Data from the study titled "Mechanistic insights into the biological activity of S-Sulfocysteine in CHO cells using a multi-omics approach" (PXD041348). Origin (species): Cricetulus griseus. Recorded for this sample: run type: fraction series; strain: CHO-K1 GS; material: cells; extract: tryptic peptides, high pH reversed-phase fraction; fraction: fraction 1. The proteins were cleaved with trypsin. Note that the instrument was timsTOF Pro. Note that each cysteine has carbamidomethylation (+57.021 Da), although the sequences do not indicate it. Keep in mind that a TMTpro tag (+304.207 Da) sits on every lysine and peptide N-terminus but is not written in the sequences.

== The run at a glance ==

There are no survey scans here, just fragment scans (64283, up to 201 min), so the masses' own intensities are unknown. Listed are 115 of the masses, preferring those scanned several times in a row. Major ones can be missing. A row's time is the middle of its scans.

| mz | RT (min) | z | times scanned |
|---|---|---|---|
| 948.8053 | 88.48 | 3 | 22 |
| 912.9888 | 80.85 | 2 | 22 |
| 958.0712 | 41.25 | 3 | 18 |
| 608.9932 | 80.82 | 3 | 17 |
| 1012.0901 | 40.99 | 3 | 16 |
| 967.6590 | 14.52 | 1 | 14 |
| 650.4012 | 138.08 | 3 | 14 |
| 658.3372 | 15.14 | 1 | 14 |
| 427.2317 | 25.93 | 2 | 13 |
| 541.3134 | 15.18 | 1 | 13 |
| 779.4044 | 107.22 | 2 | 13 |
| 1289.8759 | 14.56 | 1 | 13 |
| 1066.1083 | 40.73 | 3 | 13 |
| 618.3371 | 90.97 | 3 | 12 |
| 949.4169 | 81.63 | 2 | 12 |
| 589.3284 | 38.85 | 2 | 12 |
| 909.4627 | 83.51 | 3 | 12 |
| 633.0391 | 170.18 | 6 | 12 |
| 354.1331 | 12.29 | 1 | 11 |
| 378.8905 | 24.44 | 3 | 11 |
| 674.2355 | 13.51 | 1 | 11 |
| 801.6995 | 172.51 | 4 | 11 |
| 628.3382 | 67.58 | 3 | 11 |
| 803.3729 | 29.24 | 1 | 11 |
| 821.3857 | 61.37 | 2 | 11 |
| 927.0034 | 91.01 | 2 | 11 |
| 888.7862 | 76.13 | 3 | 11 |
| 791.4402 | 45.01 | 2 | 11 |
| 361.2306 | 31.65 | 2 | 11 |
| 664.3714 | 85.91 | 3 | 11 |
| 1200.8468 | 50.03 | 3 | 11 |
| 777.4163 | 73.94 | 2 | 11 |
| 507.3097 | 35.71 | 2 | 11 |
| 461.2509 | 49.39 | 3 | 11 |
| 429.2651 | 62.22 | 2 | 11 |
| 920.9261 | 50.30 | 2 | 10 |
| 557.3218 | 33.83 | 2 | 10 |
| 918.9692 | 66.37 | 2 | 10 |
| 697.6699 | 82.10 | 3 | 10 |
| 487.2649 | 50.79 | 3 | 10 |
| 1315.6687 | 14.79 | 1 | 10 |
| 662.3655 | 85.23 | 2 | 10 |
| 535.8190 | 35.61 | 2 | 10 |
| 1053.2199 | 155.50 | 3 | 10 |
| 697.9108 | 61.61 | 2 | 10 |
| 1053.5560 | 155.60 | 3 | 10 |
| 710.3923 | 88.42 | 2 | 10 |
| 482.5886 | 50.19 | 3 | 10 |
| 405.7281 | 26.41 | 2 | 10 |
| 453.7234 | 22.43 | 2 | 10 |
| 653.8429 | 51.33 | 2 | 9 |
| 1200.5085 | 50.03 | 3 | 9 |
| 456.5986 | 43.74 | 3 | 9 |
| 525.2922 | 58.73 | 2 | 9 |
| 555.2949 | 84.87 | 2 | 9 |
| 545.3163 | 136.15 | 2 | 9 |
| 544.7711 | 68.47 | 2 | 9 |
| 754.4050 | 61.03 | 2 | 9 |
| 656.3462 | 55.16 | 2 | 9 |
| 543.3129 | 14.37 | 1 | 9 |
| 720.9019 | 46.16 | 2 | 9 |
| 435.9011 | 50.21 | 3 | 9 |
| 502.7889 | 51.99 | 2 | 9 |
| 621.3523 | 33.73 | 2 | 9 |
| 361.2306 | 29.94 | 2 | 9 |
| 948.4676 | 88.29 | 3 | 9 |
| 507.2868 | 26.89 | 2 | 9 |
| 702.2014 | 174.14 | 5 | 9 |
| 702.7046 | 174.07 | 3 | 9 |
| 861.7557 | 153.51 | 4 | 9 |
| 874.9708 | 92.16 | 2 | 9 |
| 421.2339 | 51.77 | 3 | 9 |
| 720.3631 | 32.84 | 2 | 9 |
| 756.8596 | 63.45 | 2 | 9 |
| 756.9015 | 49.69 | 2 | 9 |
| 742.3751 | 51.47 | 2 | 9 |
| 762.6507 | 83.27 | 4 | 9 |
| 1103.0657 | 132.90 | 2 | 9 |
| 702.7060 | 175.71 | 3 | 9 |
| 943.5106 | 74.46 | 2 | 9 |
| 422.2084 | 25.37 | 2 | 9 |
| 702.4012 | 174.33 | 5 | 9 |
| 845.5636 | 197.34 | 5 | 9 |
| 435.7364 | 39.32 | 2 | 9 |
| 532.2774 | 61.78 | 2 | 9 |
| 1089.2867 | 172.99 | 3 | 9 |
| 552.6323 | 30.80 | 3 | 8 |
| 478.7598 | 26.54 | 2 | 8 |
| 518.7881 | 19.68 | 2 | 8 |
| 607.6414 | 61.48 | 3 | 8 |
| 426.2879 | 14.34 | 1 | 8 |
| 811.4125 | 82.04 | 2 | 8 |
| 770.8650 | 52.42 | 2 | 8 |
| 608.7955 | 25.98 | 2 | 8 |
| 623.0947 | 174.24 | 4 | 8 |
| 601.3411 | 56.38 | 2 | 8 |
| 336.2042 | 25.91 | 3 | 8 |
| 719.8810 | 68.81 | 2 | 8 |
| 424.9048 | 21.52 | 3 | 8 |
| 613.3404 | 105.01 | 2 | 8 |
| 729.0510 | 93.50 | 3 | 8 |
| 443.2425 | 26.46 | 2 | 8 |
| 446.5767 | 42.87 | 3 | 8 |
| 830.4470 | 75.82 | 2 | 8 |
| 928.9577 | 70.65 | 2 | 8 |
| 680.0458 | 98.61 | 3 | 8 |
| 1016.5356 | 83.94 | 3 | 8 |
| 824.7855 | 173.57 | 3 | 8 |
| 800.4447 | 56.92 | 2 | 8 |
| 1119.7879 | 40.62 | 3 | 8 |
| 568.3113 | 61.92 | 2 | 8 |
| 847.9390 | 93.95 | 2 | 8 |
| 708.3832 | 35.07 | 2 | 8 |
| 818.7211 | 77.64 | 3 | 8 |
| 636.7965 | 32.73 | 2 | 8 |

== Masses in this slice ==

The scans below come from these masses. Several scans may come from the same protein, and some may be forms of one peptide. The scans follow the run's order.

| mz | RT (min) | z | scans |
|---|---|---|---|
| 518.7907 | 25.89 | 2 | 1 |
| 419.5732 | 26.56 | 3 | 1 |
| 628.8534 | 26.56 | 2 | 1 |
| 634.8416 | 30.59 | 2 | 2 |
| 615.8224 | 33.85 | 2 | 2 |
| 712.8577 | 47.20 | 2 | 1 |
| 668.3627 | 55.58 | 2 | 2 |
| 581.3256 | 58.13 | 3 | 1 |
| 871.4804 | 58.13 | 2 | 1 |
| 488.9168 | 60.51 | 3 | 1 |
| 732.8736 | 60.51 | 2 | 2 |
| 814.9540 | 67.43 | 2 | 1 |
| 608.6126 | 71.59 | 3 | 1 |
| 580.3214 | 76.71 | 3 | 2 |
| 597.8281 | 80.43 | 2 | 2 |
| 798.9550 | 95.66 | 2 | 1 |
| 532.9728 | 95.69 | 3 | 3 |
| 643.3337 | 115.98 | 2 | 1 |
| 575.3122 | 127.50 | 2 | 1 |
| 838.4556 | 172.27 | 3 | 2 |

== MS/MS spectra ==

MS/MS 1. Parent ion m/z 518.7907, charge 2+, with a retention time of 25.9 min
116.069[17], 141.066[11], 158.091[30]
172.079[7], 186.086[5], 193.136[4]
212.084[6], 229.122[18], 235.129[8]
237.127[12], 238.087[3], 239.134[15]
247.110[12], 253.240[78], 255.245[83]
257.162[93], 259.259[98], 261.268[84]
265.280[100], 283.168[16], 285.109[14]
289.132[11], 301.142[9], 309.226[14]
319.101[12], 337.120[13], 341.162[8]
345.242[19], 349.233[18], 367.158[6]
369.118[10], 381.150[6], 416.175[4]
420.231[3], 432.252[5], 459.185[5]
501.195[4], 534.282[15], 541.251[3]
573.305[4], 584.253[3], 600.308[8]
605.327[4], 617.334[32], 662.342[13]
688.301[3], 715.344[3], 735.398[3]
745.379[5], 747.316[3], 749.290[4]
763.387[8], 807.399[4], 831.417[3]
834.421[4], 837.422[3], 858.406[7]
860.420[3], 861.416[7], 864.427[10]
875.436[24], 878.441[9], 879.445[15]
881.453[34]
Fragment ions:
ion	m/z
y1-NH3	158.091
y2-NH3	257.162
y4	432.252
b2	534.282
y6-NH3	600.308
y6	617.334
b4	662.342
b5-H2O	745.379
b5	763.387
Putative IDs:
1. DNAGTVR (high, 99%)
Source protein: Protein pelota homolog (Pelo, G3HDZ6)

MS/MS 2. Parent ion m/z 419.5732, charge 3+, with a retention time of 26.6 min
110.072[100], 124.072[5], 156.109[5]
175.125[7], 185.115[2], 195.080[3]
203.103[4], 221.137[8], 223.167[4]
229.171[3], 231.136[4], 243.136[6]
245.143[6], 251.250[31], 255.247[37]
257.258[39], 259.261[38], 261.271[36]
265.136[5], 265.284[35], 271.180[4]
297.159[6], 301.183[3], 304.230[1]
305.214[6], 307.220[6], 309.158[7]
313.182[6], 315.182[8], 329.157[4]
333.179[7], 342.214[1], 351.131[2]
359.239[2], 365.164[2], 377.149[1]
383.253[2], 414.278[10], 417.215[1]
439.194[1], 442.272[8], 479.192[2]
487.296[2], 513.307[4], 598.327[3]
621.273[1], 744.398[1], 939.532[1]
Fragment ions:
ion	m/z
imm(H)	110.072
whole tag	305.214
y3-NH3	342.214
y3	359.239
a1	414.278
b1	442.272
y4	487.296
b2	513.307
y5-NH3	598.327
y6	744.398
Putative IDs:
1. HAEQQALR (high, 98%)
Source protein: Histone-arginine methyltransferase CARM1 (Carm1, A0A8C2MYC8)

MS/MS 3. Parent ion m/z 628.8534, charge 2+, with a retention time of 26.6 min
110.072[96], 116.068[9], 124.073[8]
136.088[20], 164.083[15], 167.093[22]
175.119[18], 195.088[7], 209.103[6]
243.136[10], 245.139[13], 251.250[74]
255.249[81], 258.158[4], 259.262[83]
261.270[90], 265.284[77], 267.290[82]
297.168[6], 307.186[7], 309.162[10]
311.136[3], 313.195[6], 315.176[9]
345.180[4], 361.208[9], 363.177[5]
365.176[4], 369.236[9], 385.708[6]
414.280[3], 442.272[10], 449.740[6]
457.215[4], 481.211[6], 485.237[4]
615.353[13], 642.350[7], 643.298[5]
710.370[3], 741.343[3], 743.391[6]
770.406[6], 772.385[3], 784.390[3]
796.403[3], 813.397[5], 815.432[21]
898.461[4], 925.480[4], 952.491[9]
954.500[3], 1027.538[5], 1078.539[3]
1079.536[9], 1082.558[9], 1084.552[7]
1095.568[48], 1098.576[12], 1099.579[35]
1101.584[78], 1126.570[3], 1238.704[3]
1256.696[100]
Fragment ions:
ion	m/z
imm(H)	110.072
y1	175.119
b4 2+	385.708
a1	414.280
b1	442.272
b5 2+	449.740
y5	615.353
b3	642.350
b4	770.406
y7	815.432
b5	898.461
prec	1256.696
Putative IDs:
1. HAEQQALR (fairly high, 95%)
Source protein: Histone-arginine methyltransferase CARM1 (Carm1, A0A8C2MYC8)

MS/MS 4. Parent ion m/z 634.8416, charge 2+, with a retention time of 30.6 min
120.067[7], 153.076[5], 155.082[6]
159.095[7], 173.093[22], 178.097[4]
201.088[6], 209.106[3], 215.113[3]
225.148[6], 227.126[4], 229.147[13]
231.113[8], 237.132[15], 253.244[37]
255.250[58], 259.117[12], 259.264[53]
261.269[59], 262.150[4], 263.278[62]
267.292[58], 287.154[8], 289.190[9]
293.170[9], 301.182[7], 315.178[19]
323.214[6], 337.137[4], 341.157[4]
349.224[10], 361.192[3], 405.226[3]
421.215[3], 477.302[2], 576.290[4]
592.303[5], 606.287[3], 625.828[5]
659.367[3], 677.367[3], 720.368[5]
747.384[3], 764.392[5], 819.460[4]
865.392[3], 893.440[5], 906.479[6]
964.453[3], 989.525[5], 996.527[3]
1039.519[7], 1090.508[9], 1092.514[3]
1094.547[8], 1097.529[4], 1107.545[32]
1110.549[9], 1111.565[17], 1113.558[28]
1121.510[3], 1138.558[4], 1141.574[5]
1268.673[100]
Fragment ions:
ion	m/z
y2	262.150
a2	477.302
y6	592.303
prec-H2O 2+	625.828
b4-H2O	659.367
b4	677.367
y8	764.392
b6	819.460
y9	893.440
b7	906.479
b8-H2O	989.525
b9	1094.547
prec	1268.673
Putative IDs:
1. AEATAASTSR (fairly high, 90%)
Source protein: Synaptosomal-associated protein 29 (Snap29, A0A8C2MKB7)

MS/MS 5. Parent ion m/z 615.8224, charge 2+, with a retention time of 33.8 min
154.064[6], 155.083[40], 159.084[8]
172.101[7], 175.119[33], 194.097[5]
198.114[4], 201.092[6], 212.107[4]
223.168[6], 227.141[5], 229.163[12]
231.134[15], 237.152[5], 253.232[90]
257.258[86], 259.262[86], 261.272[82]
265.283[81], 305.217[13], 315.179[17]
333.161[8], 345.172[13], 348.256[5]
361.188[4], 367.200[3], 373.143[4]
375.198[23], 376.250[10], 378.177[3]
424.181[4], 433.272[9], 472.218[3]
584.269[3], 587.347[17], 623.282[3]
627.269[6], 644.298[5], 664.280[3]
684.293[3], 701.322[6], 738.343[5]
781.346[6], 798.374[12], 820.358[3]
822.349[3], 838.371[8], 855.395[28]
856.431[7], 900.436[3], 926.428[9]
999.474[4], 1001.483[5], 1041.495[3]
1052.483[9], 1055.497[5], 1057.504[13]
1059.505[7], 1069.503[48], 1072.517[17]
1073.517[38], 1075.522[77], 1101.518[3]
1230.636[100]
Fragment ions:
ion	m/z
y1	175.119
whole tag	305.217
a1	348.256
y3	375.198
b1	376.250
b2	433.272
y4-H2O	472.218
b4	587.347
y6-NH3	627.269
y6	644.298
y7-NH3	684.293
y7	701.322
y8-NH3	781.346
y8	798.374
y9-NH3	838.371
y9	855.395
prec	1230.636
Putative IDs:
1. AGPGPGDAER (fairly high, 90%)
Source protein: Serrate RNA effector molecule homolog (Srrt, A0A8C2QCB9)

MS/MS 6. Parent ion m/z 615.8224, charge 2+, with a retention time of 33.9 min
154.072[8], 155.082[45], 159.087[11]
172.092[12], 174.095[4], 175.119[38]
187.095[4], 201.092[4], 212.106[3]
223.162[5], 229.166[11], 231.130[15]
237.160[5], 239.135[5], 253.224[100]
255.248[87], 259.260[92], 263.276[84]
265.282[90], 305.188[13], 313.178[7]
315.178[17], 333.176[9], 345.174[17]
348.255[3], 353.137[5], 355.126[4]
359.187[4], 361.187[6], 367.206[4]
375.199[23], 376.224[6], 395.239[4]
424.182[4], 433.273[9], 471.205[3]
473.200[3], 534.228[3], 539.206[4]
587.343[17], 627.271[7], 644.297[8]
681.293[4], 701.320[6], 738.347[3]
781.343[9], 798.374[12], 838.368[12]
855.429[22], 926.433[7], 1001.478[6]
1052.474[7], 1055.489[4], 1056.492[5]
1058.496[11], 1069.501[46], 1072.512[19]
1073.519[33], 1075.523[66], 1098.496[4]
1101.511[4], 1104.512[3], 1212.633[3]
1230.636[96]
Same precursor as scan 5 and at about the same time. Shared peaks include that scan's b2, b4, y1, y3, y6, y7 and y8.
Fragment ions:
ion	m/z
y1	175.119
a1	348.255
y3	375.199
b2	433.273
y4-NH3	473.200
b4	587.343
y6-NH3	627.271
y6	644.297
y7	701.320
y8-NH3	781.343
y8	798.374
y9-NH3	838.368
prec	1230.636
Putative IDs:
1. AGPGPGDAER (fairly high, 90%)
Source protein: Serrate RNA effector molecule homolog (Srrt, A0A8C2QCB9)

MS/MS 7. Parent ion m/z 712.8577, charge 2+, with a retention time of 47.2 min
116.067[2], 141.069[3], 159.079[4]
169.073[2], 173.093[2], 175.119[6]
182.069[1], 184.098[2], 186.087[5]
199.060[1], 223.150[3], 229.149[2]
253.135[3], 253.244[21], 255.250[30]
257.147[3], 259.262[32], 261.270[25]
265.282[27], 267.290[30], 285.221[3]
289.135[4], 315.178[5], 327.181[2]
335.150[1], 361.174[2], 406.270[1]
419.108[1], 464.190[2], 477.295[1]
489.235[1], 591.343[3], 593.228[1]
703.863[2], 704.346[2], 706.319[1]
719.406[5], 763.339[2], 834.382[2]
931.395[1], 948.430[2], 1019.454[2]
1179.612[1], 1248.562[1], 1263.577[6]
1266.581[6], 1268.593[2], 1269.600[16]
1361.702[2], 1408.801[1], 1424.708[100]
Fragment ions:
ion	m/z
y1	175.119
y2	335.150
b1	406.270
y3	464.190
b2	477.295
b3	591.343
y4	593.228
prec-H2O 2+	703.863
prec-NH3 2+	704.346
y5	706.319
b5	719.406
y6	763.339
y7	834.382
y8-NH3	931.395
y8	948.430
y9	1019.454
prec	1424.708
Putative IDs:
1. TANAGIEECR (fairly high, 90%)
Source protein: Acyl-coenzyme A oxidase (Acox1, A0A8C2MAW5)

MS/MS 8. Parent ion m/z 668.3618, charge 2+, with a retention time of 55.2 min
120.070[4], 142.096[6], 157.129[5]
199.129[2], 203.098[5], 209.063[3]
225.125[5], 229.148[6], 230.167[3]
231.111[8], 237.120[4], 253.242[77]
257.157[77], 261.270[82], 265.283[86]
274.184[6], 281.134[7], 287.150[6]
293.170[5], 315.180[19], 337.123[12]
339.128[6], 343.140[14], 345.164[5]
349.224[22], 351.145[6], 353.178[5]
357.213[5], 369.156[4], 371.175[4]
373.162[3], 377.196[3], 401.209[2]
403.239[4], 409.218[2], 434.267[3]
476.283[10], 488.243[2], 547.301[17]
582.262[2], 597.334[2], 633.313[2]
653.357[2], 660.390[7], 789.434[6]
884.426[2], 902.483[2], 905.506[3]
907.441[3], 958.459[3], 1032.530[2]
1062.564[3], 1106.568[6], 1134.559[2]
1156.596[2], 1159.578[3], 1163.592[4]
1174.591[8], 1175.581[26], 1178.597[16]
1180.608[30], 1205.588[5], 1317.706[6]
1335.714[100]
Fragment ions:
ion	m/z
y2-NH3	257.157
y2	274.184
b2	476.283
b4	660.390
b5	789.434
prec	1335.714
Putative IDs:
1. GNALEGSEVR (fairly high, 90%)
Source protein: Eukaryotic translation initiation factor 2D (I79_007610, G3HAZ8)

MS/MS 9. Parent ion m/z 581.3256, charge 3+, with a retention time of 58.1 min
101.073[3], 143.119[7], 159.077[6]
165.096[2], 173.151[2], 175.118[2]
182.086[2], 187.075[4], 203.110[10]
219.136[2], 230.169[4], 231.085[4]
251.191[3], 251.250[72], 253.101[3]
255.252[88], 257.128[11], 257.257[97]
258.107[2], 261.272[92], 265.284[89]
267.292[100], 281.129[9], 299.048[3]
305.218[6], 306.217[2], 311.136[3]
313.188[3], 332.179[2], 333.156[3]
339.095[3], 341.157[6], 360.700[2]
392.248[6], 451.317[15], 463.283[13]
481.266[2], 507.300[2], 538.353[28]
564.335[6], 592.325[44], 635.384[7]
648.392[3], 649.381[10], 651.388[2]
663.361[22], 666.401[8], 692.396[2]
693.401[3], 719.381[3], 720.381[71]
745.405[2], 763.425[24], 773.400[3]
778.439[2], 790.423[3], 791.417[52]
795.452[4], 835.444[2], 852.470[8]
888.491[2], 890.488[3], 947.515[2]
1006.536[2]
Fragment ions:
ion	m/z
EAG internal	258.107
b1	392.248
y1	451.317
b2	463.283
y2	538.353
a3	564.335
b3	592.325
y3-H2O	648.392
y3-NH3	649.381
b4	663.361
y3	666.401
b5	720.381
a6	763.425
b6-H2O	773.400
y4-NH3	778.439
b6	791.417
y4	795.452
y5-NH3	835.444
y5	852.470
b7	890.488
b8	947.515
Putative IDs:
1. SAEAGAVGEQSK (high, 99%)
Source protein: ATP-dependent RNA helicase DHX29 (DHX29, A0A061IH80)

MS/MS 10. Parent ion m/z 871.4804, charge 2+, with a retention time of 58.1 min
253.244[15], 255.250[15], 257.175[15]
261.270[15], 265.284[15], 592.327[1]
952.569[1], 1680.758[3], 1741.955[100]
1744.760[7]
Fragment ions:
ion	m/z
b3	592.327
prec	1741.955
Putative IDs:
1. SAEAGAVGEQSK (low, 60%)
Source protein: ATP-dependent RNA helicase DHX29 (DHX29, A0A061IH80), if the peptide is right

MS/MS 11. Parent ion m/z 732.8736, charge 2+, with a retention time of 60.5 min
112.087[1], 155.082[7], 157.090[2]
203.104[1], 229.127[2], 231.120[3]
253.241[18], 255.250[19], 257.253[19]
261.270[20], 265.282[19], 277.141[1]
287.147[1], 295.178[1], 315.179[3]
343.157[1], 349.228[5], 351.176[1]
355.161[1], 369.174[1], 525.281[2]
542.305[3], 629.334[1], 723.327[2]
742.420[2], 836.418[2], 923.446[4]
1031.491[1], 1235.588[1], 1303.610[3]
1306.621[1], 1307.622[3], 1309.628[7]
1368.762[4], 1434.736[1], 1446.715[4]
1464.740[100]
Fragment ions:
ion	m/z
imm(R-NH3)	112.087
y5-NH3	525.281
y5	542.305
y6	629.334
b3	723.327
y7	742.420
b4	836.418
b5	923.446
y9	1031.491
prec	1464.740
Putative IDs:
1. ECELSPGVNR (fairly high, 90%)
Source protein: Serrate RNA effector molecule homolog (Srrt, A0A8C2QCB9)

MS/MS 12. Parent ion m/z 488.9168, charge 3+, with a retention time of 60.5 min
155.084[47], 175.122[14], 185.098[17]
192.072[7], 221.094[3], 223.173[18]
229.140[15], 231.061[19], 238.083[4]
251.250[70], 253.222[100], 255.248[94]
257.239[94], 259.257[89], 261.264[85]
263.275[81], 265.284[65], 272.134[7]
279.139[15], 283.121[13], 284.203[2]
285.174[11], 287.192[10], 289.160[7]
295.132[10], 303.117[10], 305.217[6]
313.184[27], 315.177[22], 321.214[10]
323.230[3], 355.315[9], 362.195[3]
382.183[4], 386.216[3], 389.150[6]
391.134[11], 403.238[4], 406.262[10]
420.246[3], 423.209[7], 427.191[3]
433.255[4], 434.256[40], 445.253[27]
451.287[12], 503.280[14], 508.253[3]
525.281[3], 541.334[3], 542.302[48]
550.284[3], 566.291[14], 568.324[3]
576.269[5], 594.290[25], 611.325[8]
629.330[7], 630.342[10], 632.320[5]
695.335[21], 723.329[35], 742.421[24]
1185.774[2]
The same neutral mass as scan 11, in a different charge state and at about the same time. Shared peaks include that scan's b3, y5, y6 and y7.
Fragment ions:
ion	m/z
y1	175.122
y2-NH3	272.134
y2	289.160
whole tag	305.217
y6 2+	315.177
a1	406.262
b1	434.256
y4	445.253
y5-NH3	525.281
y5	542.302
a2	566.291
b2-H2O	576.269
b2	594.290
y6-H2O	611.325
y6	629.330
a3	695.335
b3	723.329
y7	742.421
Putative IDs:
1. ECELSPGVNR (high, 99%)
Source protein: Serrate RNA effector molecule homolog (Srrt, A0A8C2QCB9)

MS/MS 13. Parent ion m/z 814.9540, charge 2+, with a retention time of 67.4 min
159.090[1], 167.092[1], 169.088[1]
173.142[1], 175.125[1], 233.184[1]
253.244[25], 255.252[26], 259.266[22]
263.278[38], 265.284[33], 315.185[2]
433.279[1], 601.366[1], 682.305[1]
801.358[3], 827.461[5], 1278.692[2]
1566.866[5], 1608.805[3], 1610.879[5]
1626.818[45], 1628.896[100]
Fragment ions:
ion	m/z
prec	1628.896
Putative IDs:
1. SLSEEEAQK (low, 60%)
Source protein: Serrate RNA effector molecule homolog (Srrt, A0A8C2QCB9), if the peptide is right

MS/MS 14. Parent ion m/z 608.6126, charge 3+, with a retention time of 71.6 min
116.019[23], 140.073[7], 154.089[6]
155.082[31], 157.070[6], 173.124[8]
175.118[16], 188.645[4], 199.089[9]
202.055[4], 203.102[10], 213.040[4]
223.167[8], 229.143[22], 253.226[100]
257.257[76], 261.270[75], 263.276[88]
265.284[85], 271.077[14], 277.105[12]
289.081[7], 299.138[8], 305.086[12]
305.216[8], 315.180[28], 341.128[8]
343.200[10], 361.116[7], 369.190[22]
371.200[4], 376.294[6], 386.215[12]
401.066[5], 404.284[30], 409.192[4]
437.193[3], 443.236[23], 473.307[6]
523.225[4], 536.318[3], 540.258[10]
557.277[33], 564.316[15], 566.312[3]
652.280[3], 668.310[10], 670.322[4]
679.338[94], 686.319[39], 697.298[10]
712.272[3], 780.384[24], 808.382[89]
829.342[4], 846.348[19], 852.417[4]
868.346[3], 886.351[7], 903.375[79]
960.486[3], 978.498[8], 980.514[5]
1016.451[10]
Fragment ions:
ion	m/z
GP internal	155.082
y1	175.118
whole tag	305.216
y4-NH3	369.190
a1	376.294
y4	386.215
b1	404.284
y5	443.236
a2	536.318
y6-NH3	540.258
y6	557.277
b2	564.316
y7-H2O	668.310
b3	679.338
y7	686.319
a4	780.384
b4	808.382
y8	846.348
y9-NH3	886.351
y9	903.375
b6-H2O	960.486
b6	978.498
y10	1016.451
Putative IDs:
1. VCDELGCENGPGGR (high, 99%)
Source protein: ATP-dependent RNA helicase DHX29 (DHX29, A0A061IH80)

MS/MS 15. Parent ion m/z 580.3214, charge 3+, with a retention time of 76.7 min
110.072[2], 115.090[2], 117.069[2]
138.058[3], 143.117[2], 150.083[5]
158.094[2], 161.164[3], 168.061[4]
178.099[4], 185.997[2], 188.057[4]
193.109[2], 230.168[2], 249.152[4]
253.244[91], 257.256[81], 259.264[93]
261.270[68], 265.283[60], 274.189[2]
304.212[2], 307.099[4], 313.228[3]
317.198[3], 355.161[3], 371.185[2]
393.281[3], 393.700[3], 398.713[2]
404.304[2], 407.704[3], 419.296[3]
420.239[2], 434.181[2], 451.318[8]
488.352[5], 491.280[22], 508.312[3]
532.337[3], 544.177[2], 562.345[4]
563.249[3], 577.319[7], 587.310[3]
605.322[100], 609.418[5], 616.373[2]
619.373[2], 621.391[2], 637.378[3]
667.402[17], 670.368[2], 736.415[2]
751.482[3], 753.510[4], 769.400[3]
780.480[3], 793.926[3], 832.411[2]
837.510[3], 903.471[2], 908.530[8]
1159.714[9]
Fragment ions:
ion	m/z
PEAG internal	355.161
y1	451.318
b2	491.280
y2-H2O	562.345
a3	577.319
b3-H2O	587.310
b3	605.322
y3	667.402
y4	780.480
y5	837.510
y6	908.530
Putative IDs:
1. ADNPEAGLSEK (high, 99%)
Source protein: DNA excision repair protein ERCC-6-like (Ercc6l, G3I0H1)

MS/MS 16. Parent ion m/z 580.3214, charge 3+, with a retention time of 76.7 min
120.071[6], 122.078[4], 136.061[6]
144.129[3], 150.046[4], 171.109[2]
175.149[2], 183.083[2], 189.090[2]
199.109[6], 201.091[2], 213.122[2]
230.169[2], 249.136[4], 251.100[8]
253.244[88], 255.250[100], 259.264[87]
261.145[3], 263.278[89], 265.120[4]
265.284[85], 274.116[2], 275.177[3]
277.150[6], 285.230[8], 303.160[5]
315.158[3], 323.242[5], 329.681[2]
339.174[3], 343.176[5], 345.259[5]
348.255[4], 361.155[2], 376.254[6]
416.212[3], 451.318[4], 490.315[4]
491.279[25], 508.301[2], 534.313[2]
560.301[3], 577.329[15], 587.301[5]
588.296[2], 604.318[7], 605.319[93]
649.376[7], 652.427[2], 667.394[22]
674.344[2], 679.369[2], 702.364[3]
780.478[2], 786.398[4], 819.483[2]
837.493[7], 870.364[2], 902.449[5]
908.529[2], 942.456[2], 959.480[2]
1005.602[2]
Same precursor as scan 15 and at about the same time. Recurring here: that scan's b2, b3, y1, y3, y4, y5 and y6.
Fragment ions:
ion	m/z
a1	348.255
b1	376.254
y1	451.318
b2	491.279
a3	577.329
b3-H2O	587.301
b3-NH3	588.296
b3	605.319
y3-H2O	649.376
y3	667.394
b4	702.364
y4	780.478
y5-H2O	819.483
y5	837.493
b6	902.449
y6	908.529
b7-NH3	942.456
b7	959.480
Putative IDs:
1. ADNPEAGLSEK (high, 99%)
Source protein: DNA excision repair protein ERCC-6-like (Ercc6l, G3I0H1)

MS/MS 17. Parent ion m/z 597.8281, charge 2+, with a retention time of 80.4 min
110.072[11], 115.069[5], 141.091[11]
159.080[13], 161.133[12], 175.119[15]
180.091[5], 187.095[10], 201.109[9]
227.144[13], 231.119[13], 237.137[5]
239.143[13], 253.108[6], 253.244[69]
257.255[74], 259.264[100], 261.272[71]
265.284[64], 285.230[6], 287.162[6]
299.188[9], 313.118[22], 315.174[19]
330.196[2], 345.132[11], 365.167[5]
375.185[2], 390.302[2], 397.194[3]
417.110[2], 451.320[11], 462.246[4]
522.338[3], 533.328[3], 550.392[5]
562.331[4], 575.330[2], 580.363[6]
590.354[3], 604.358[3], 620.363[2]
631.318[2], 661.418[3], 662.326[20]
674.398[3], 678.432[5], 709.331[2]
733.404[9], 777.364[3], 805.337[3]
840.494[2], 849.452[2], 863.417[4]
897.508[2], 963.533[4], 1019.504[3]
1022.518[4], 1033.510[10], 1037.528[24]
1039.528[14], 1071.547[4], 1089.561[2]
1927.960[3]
Fragment ions:
ion	m/z
y1	175.119
a1	390.302
y4	462.246
b2	533.328
b3	604.358
y6	662.326
b4	733.404
y7	777.364
b6	963.533
Putative IDs:
1. IDAEMVGR (fairly high, 90%)
Source protein: Uridine 5'-monophosphate synthase (Umps, G3GSP0)

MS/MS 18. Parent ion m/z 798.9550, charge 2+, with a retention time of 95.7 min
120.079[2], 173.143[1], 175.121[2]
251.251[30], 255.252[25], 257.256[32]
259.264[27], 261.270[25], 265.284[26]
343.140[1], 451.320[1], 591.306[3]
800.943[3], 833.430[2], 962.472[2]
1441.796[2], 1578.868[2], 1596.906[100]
Fragment ions:
ion	m/z
y1	451.320
b3	591.306
b5	833.430
b6	962.472
prec	1596.906
Putative IDs:
1. NGDLEEALK (fairly high, 90%)
Source protein: DNA excision repair protein ERCC-6-like (Ercc6l, G3I0H1)

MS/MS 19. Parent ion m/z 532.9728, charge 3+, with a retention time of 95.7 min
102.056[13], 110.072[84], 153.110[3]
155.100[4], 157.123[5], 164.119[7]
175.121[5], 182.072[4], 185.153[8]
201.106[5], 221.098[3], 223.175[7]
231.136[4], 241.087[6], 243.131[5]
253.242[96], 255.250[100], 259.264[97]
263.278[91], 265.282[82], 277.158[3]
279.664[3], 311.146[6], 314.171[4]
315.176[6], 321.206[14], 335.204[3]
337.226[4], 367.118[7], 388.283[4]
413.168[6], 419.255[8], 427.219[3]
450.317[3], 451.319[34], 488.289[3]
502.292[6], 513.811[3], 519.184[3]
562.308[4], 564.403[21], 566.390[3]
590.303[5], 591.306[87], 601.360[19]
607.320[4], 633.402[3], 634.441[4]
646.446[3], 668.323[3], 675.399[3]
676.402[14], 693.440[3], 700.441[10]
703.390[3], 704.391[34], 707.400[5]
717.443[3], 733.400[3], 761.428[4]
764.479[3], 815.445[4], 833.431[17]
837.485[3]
Same neutral mass as scan 18, in a different charge state and at about the same time. Shared peaks include scan 18's b3, b5 and y1.
Fragment ions:
ion	m/z
imm(E)	102.056
EAL internal	314.171
b1	419.255
y1	451.319
y2	564.403
b3	591.306
b4	704.391
y4	764.479
b5	833.431
Putative IDs:
1. NGDLEEALK (high, 99%)
Source protein: DNA excision repair protein ERCC-6-like (Ercc6l, G3I0H1)

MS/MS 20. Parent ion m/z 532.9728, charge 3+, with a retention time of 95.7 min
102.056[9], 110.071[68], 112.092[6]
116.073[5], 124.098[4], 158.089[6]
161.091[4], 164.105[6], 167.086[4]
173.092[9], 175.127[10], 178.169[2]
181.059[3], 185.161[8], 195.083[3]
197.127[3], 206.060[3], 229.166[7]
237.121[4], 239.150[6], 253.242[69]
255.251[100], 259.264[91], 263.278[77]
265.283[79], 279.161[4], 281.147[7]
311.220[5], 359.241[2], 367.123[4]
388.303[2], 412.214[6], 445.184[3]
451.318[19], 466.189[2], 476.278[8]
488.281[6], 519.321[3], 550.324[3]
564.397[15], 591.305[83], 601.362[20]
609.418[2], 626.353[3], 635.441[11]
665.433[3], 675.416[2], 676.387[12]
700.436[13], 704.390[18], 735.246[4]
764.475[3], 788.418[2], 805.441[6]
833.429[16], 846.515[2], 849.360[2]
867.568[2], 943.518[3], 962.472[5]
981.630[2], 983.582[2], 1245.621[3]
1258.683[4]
The same precursor as scan 19 and at about the same time. Shared peaks include scan 19's b3, b4, b5, y1, y2 and y4.
Fragment ions:
ion	m/z
imm(E)	102.056
y1	451.318
b2	476.278
y2	564.397
b3	591.305
y3	635.441
b4	704.390
y4	764.475
b5	833.429
b6	962.472
Putative IDs:
1. NGDLEEALK (high, 99%)
Source protein: DNA excision repair protein ERCC-6-like (Ercc6l, G3I0H1)

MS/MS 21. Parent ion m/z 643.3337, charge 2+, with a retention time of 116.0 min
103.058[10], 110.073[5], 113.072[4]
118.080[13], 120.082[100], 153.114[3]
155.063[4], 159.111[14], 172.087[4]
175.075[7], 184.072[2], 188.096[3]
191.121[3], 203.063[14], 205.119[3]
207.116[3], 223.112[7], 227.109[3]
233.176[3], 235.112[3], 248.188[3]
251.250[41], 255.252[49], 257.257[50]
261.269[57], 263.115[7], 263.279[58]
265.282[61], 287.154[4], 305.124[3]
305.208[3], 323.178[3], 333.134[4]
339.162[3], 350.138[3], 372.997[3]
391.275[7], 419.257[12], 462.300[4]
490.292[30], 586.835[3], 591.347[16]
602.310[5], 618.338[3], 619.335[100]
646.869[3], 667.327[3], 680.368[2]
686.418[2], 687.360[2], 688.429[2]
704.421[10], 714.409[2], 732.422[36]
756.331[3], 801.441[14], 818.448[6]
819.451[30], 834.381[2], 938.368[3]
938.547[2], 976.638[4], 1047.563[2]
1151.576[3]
Fragment ions:
ion	m/z
imm(F)	120.082
y2	205.119
b1	419.257
a2	462.300
b2	490.292
a3	591.347
b3-NH3	602.310
b3	619.335
y6	667.327
a4	704.421
b4-H2O	714.409
b4	732.422
b5-H2O	801.441
b5	819.451
Putative IDs:
1. NAEISFDSV (high, 98%)
Source protein: Uridine 5'-monophosphate synthase (Umps, G3GSP0)

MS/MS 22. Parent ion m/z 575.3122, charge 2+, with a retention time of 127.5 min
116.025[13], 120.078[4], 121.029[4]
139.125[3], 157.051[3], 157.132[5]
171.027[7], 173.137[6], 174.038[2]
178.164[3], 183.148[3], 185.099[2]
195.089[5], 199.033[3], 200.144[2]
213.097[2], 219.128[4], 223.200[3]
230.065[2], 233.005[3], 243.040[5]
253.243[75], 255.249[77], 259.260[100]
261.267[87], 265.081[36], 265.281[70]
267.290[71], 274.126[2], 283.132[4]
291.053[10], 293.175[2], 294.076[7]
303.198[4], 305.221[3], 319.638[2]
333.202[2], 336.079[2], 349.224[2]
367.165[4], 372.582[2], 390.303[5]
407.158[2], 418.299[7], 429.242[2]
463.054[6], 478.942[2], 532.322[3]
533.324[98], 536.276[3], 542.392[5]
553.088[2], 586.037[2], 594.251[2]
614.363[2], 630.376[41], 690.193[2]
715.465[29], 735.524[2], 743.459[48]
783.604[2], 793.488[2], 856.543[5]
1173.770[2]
Fragment ions:
ion	m/z
y2	294.076
a1	390.303
y3	407.158
b1	418.299
b2	533.324
b3	630.376
a4	715.465
b4	743.459
b5	856.543
Putative IDs:
1. LDPILCD (fairly high, 95%)
Source protein: Eukaryotic translation initiation factor 2D (I79_007610, G3HAZ8)

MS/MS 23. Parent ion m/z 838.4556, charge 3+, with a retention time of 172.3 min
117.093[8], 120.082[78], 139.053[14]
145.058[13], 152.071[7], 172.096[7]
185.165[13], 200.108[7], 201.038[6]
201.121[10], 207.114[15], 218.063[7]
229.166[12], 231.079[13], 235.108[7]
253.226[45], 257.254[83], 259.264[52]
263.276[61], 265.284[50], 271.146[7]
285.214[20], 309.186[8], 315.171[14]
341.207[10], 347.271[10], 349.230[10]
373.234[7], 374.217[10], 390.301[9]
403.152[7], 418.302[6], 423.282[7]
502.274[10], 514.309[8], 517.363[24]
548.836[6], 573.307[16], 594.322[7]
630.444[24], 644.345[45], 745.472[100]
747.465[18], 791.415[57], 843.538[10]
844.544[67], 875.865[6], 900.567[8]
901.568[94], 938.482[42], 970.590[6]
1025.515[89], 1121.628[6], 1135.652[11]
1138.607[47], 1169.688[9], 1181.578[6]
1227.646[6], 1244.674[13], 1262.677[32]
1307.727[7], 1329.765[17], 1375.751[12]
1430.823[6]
Fragment ions:
ion	m/z
imm(F)	120.082
LS internal	201.121
SF-CO internal	207.114
SF internal	235.108
y4	374.217
a1	390.301
b1	418.302
y5	502.274
b2	517.363
y6	573.307
b3	630.444
y7	644.345
b4	745.472
y8	791.415
b5	844.544
b6	901.568
y9	938.482
y10	1025.515
y11	1138.607
b10-H2O	1244.674
b10	1262.677
b11	1375.751
Putative IDs:
1. IVLDVGCGSGILSFFAAQAGAR (high, 99%)
Source protein: Histone-arginine methyltransferase CARM1 (Carm1, A0A8C2MYC8)

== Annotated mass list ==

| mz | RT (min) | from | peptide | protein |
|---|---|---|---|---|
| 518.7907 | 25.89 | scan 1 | DNAGTVR | Pelo |
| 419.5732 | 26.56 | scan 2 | HAEQQALR | Carm1 |
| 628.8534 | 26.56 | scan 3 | HAEQQALR | Carm1 |
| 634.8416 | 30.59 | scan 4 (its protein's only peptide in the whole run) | AEATAASTSR | Snap29 (rests on one peptide) |
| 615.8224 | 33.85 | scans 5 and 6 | AGPGPGDAER | Srrt |
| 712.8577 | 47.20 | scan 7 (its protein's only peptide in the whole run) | TANAGIEECR | Acox1 (rests on one peptide) |
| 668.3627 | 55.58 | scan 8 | GNALEGSEVR | Eukaryotic translation initiation factor 2D (G3HAZ8) |
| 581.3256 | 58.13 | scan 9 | SAEAGAVGEQSK | DHX29 |
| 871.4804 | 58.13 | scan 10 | SAEAGAVGEQSK (uncertain) | DHX29, if the peptide is right |
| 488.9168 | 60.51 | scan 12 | ECELSPGVNR | Srrt |
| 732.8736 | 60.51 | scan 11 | ECELSPGVNR | Srrt |
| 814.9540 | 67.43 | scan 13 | SLSEEEAQK (uncertain) | Srrt, if the peptide is right |
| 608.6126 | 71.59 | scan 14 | VCDELGCENGPGGR | DHX29 |
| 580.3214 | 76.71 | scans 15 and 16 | ADNPEAGLSEK | Ercc6l |
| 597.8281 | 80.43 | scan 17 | IDAEMVGR | Umps |
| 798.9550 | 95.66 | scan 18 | NGDLEEALK | Ercc6l |
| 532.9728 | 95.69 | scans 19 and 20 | NGDLEEALK | Ercc6l |
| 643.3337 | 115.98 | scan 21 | NAEISFDSV | Umps |
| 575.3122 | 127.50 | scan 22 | LDPILCD | Eukaryotic translation initiation factor 2D (G3HAZ8) |
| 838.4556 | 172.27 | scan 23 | IVLDVGCGSGILSFFAAQAGAR | Carm1 |

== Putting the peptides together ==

- Scans 2, 3 and 23: 2 peptides of Histone-arginine methyltransferase CARM1 (Carm1, A0A8C2MYC8). These scans cover residues 51-58 and 188-209 of its 651 residues.
- Scans 5, 6, 11 and 12: 2 peptides of Serrate RNA effector molecule homolog (Srrt, A0A8C2QCB9). These scans cover residues 291-300 and 490-499 of its 879 residues. Scan 13 may belong here too.
- Scans 8 and 22: 2 peptides of Eukaryotic translation initiation factor 2D (I79_007610, G3HAZ8). These scans cover residues 410-419 and 442-448 of its 590 residues.
- Scans 9 and 14: 2 peptides of ATP-dependent RNA helicase DHX29 (DHX29, A0A061IH80). These scans cover residues 27-38 and 641-654 of its 1405 residues. Scan 10 may belong here too.
- Scans 15, 16, 18, 19 and 20: 2 peptides of DNA excision repair protein ERCC-6-like (Ercc6l, G3I0H1). These scans cover residues 34-42 and 342-352 of its 1249 residues.
- Scans 17 and 21: 2 peptides of Uridine 5'-monophosphate synthase (Umps, G3GSP0). These scans cover residues 63-71 and 189-196 of its 480 residues.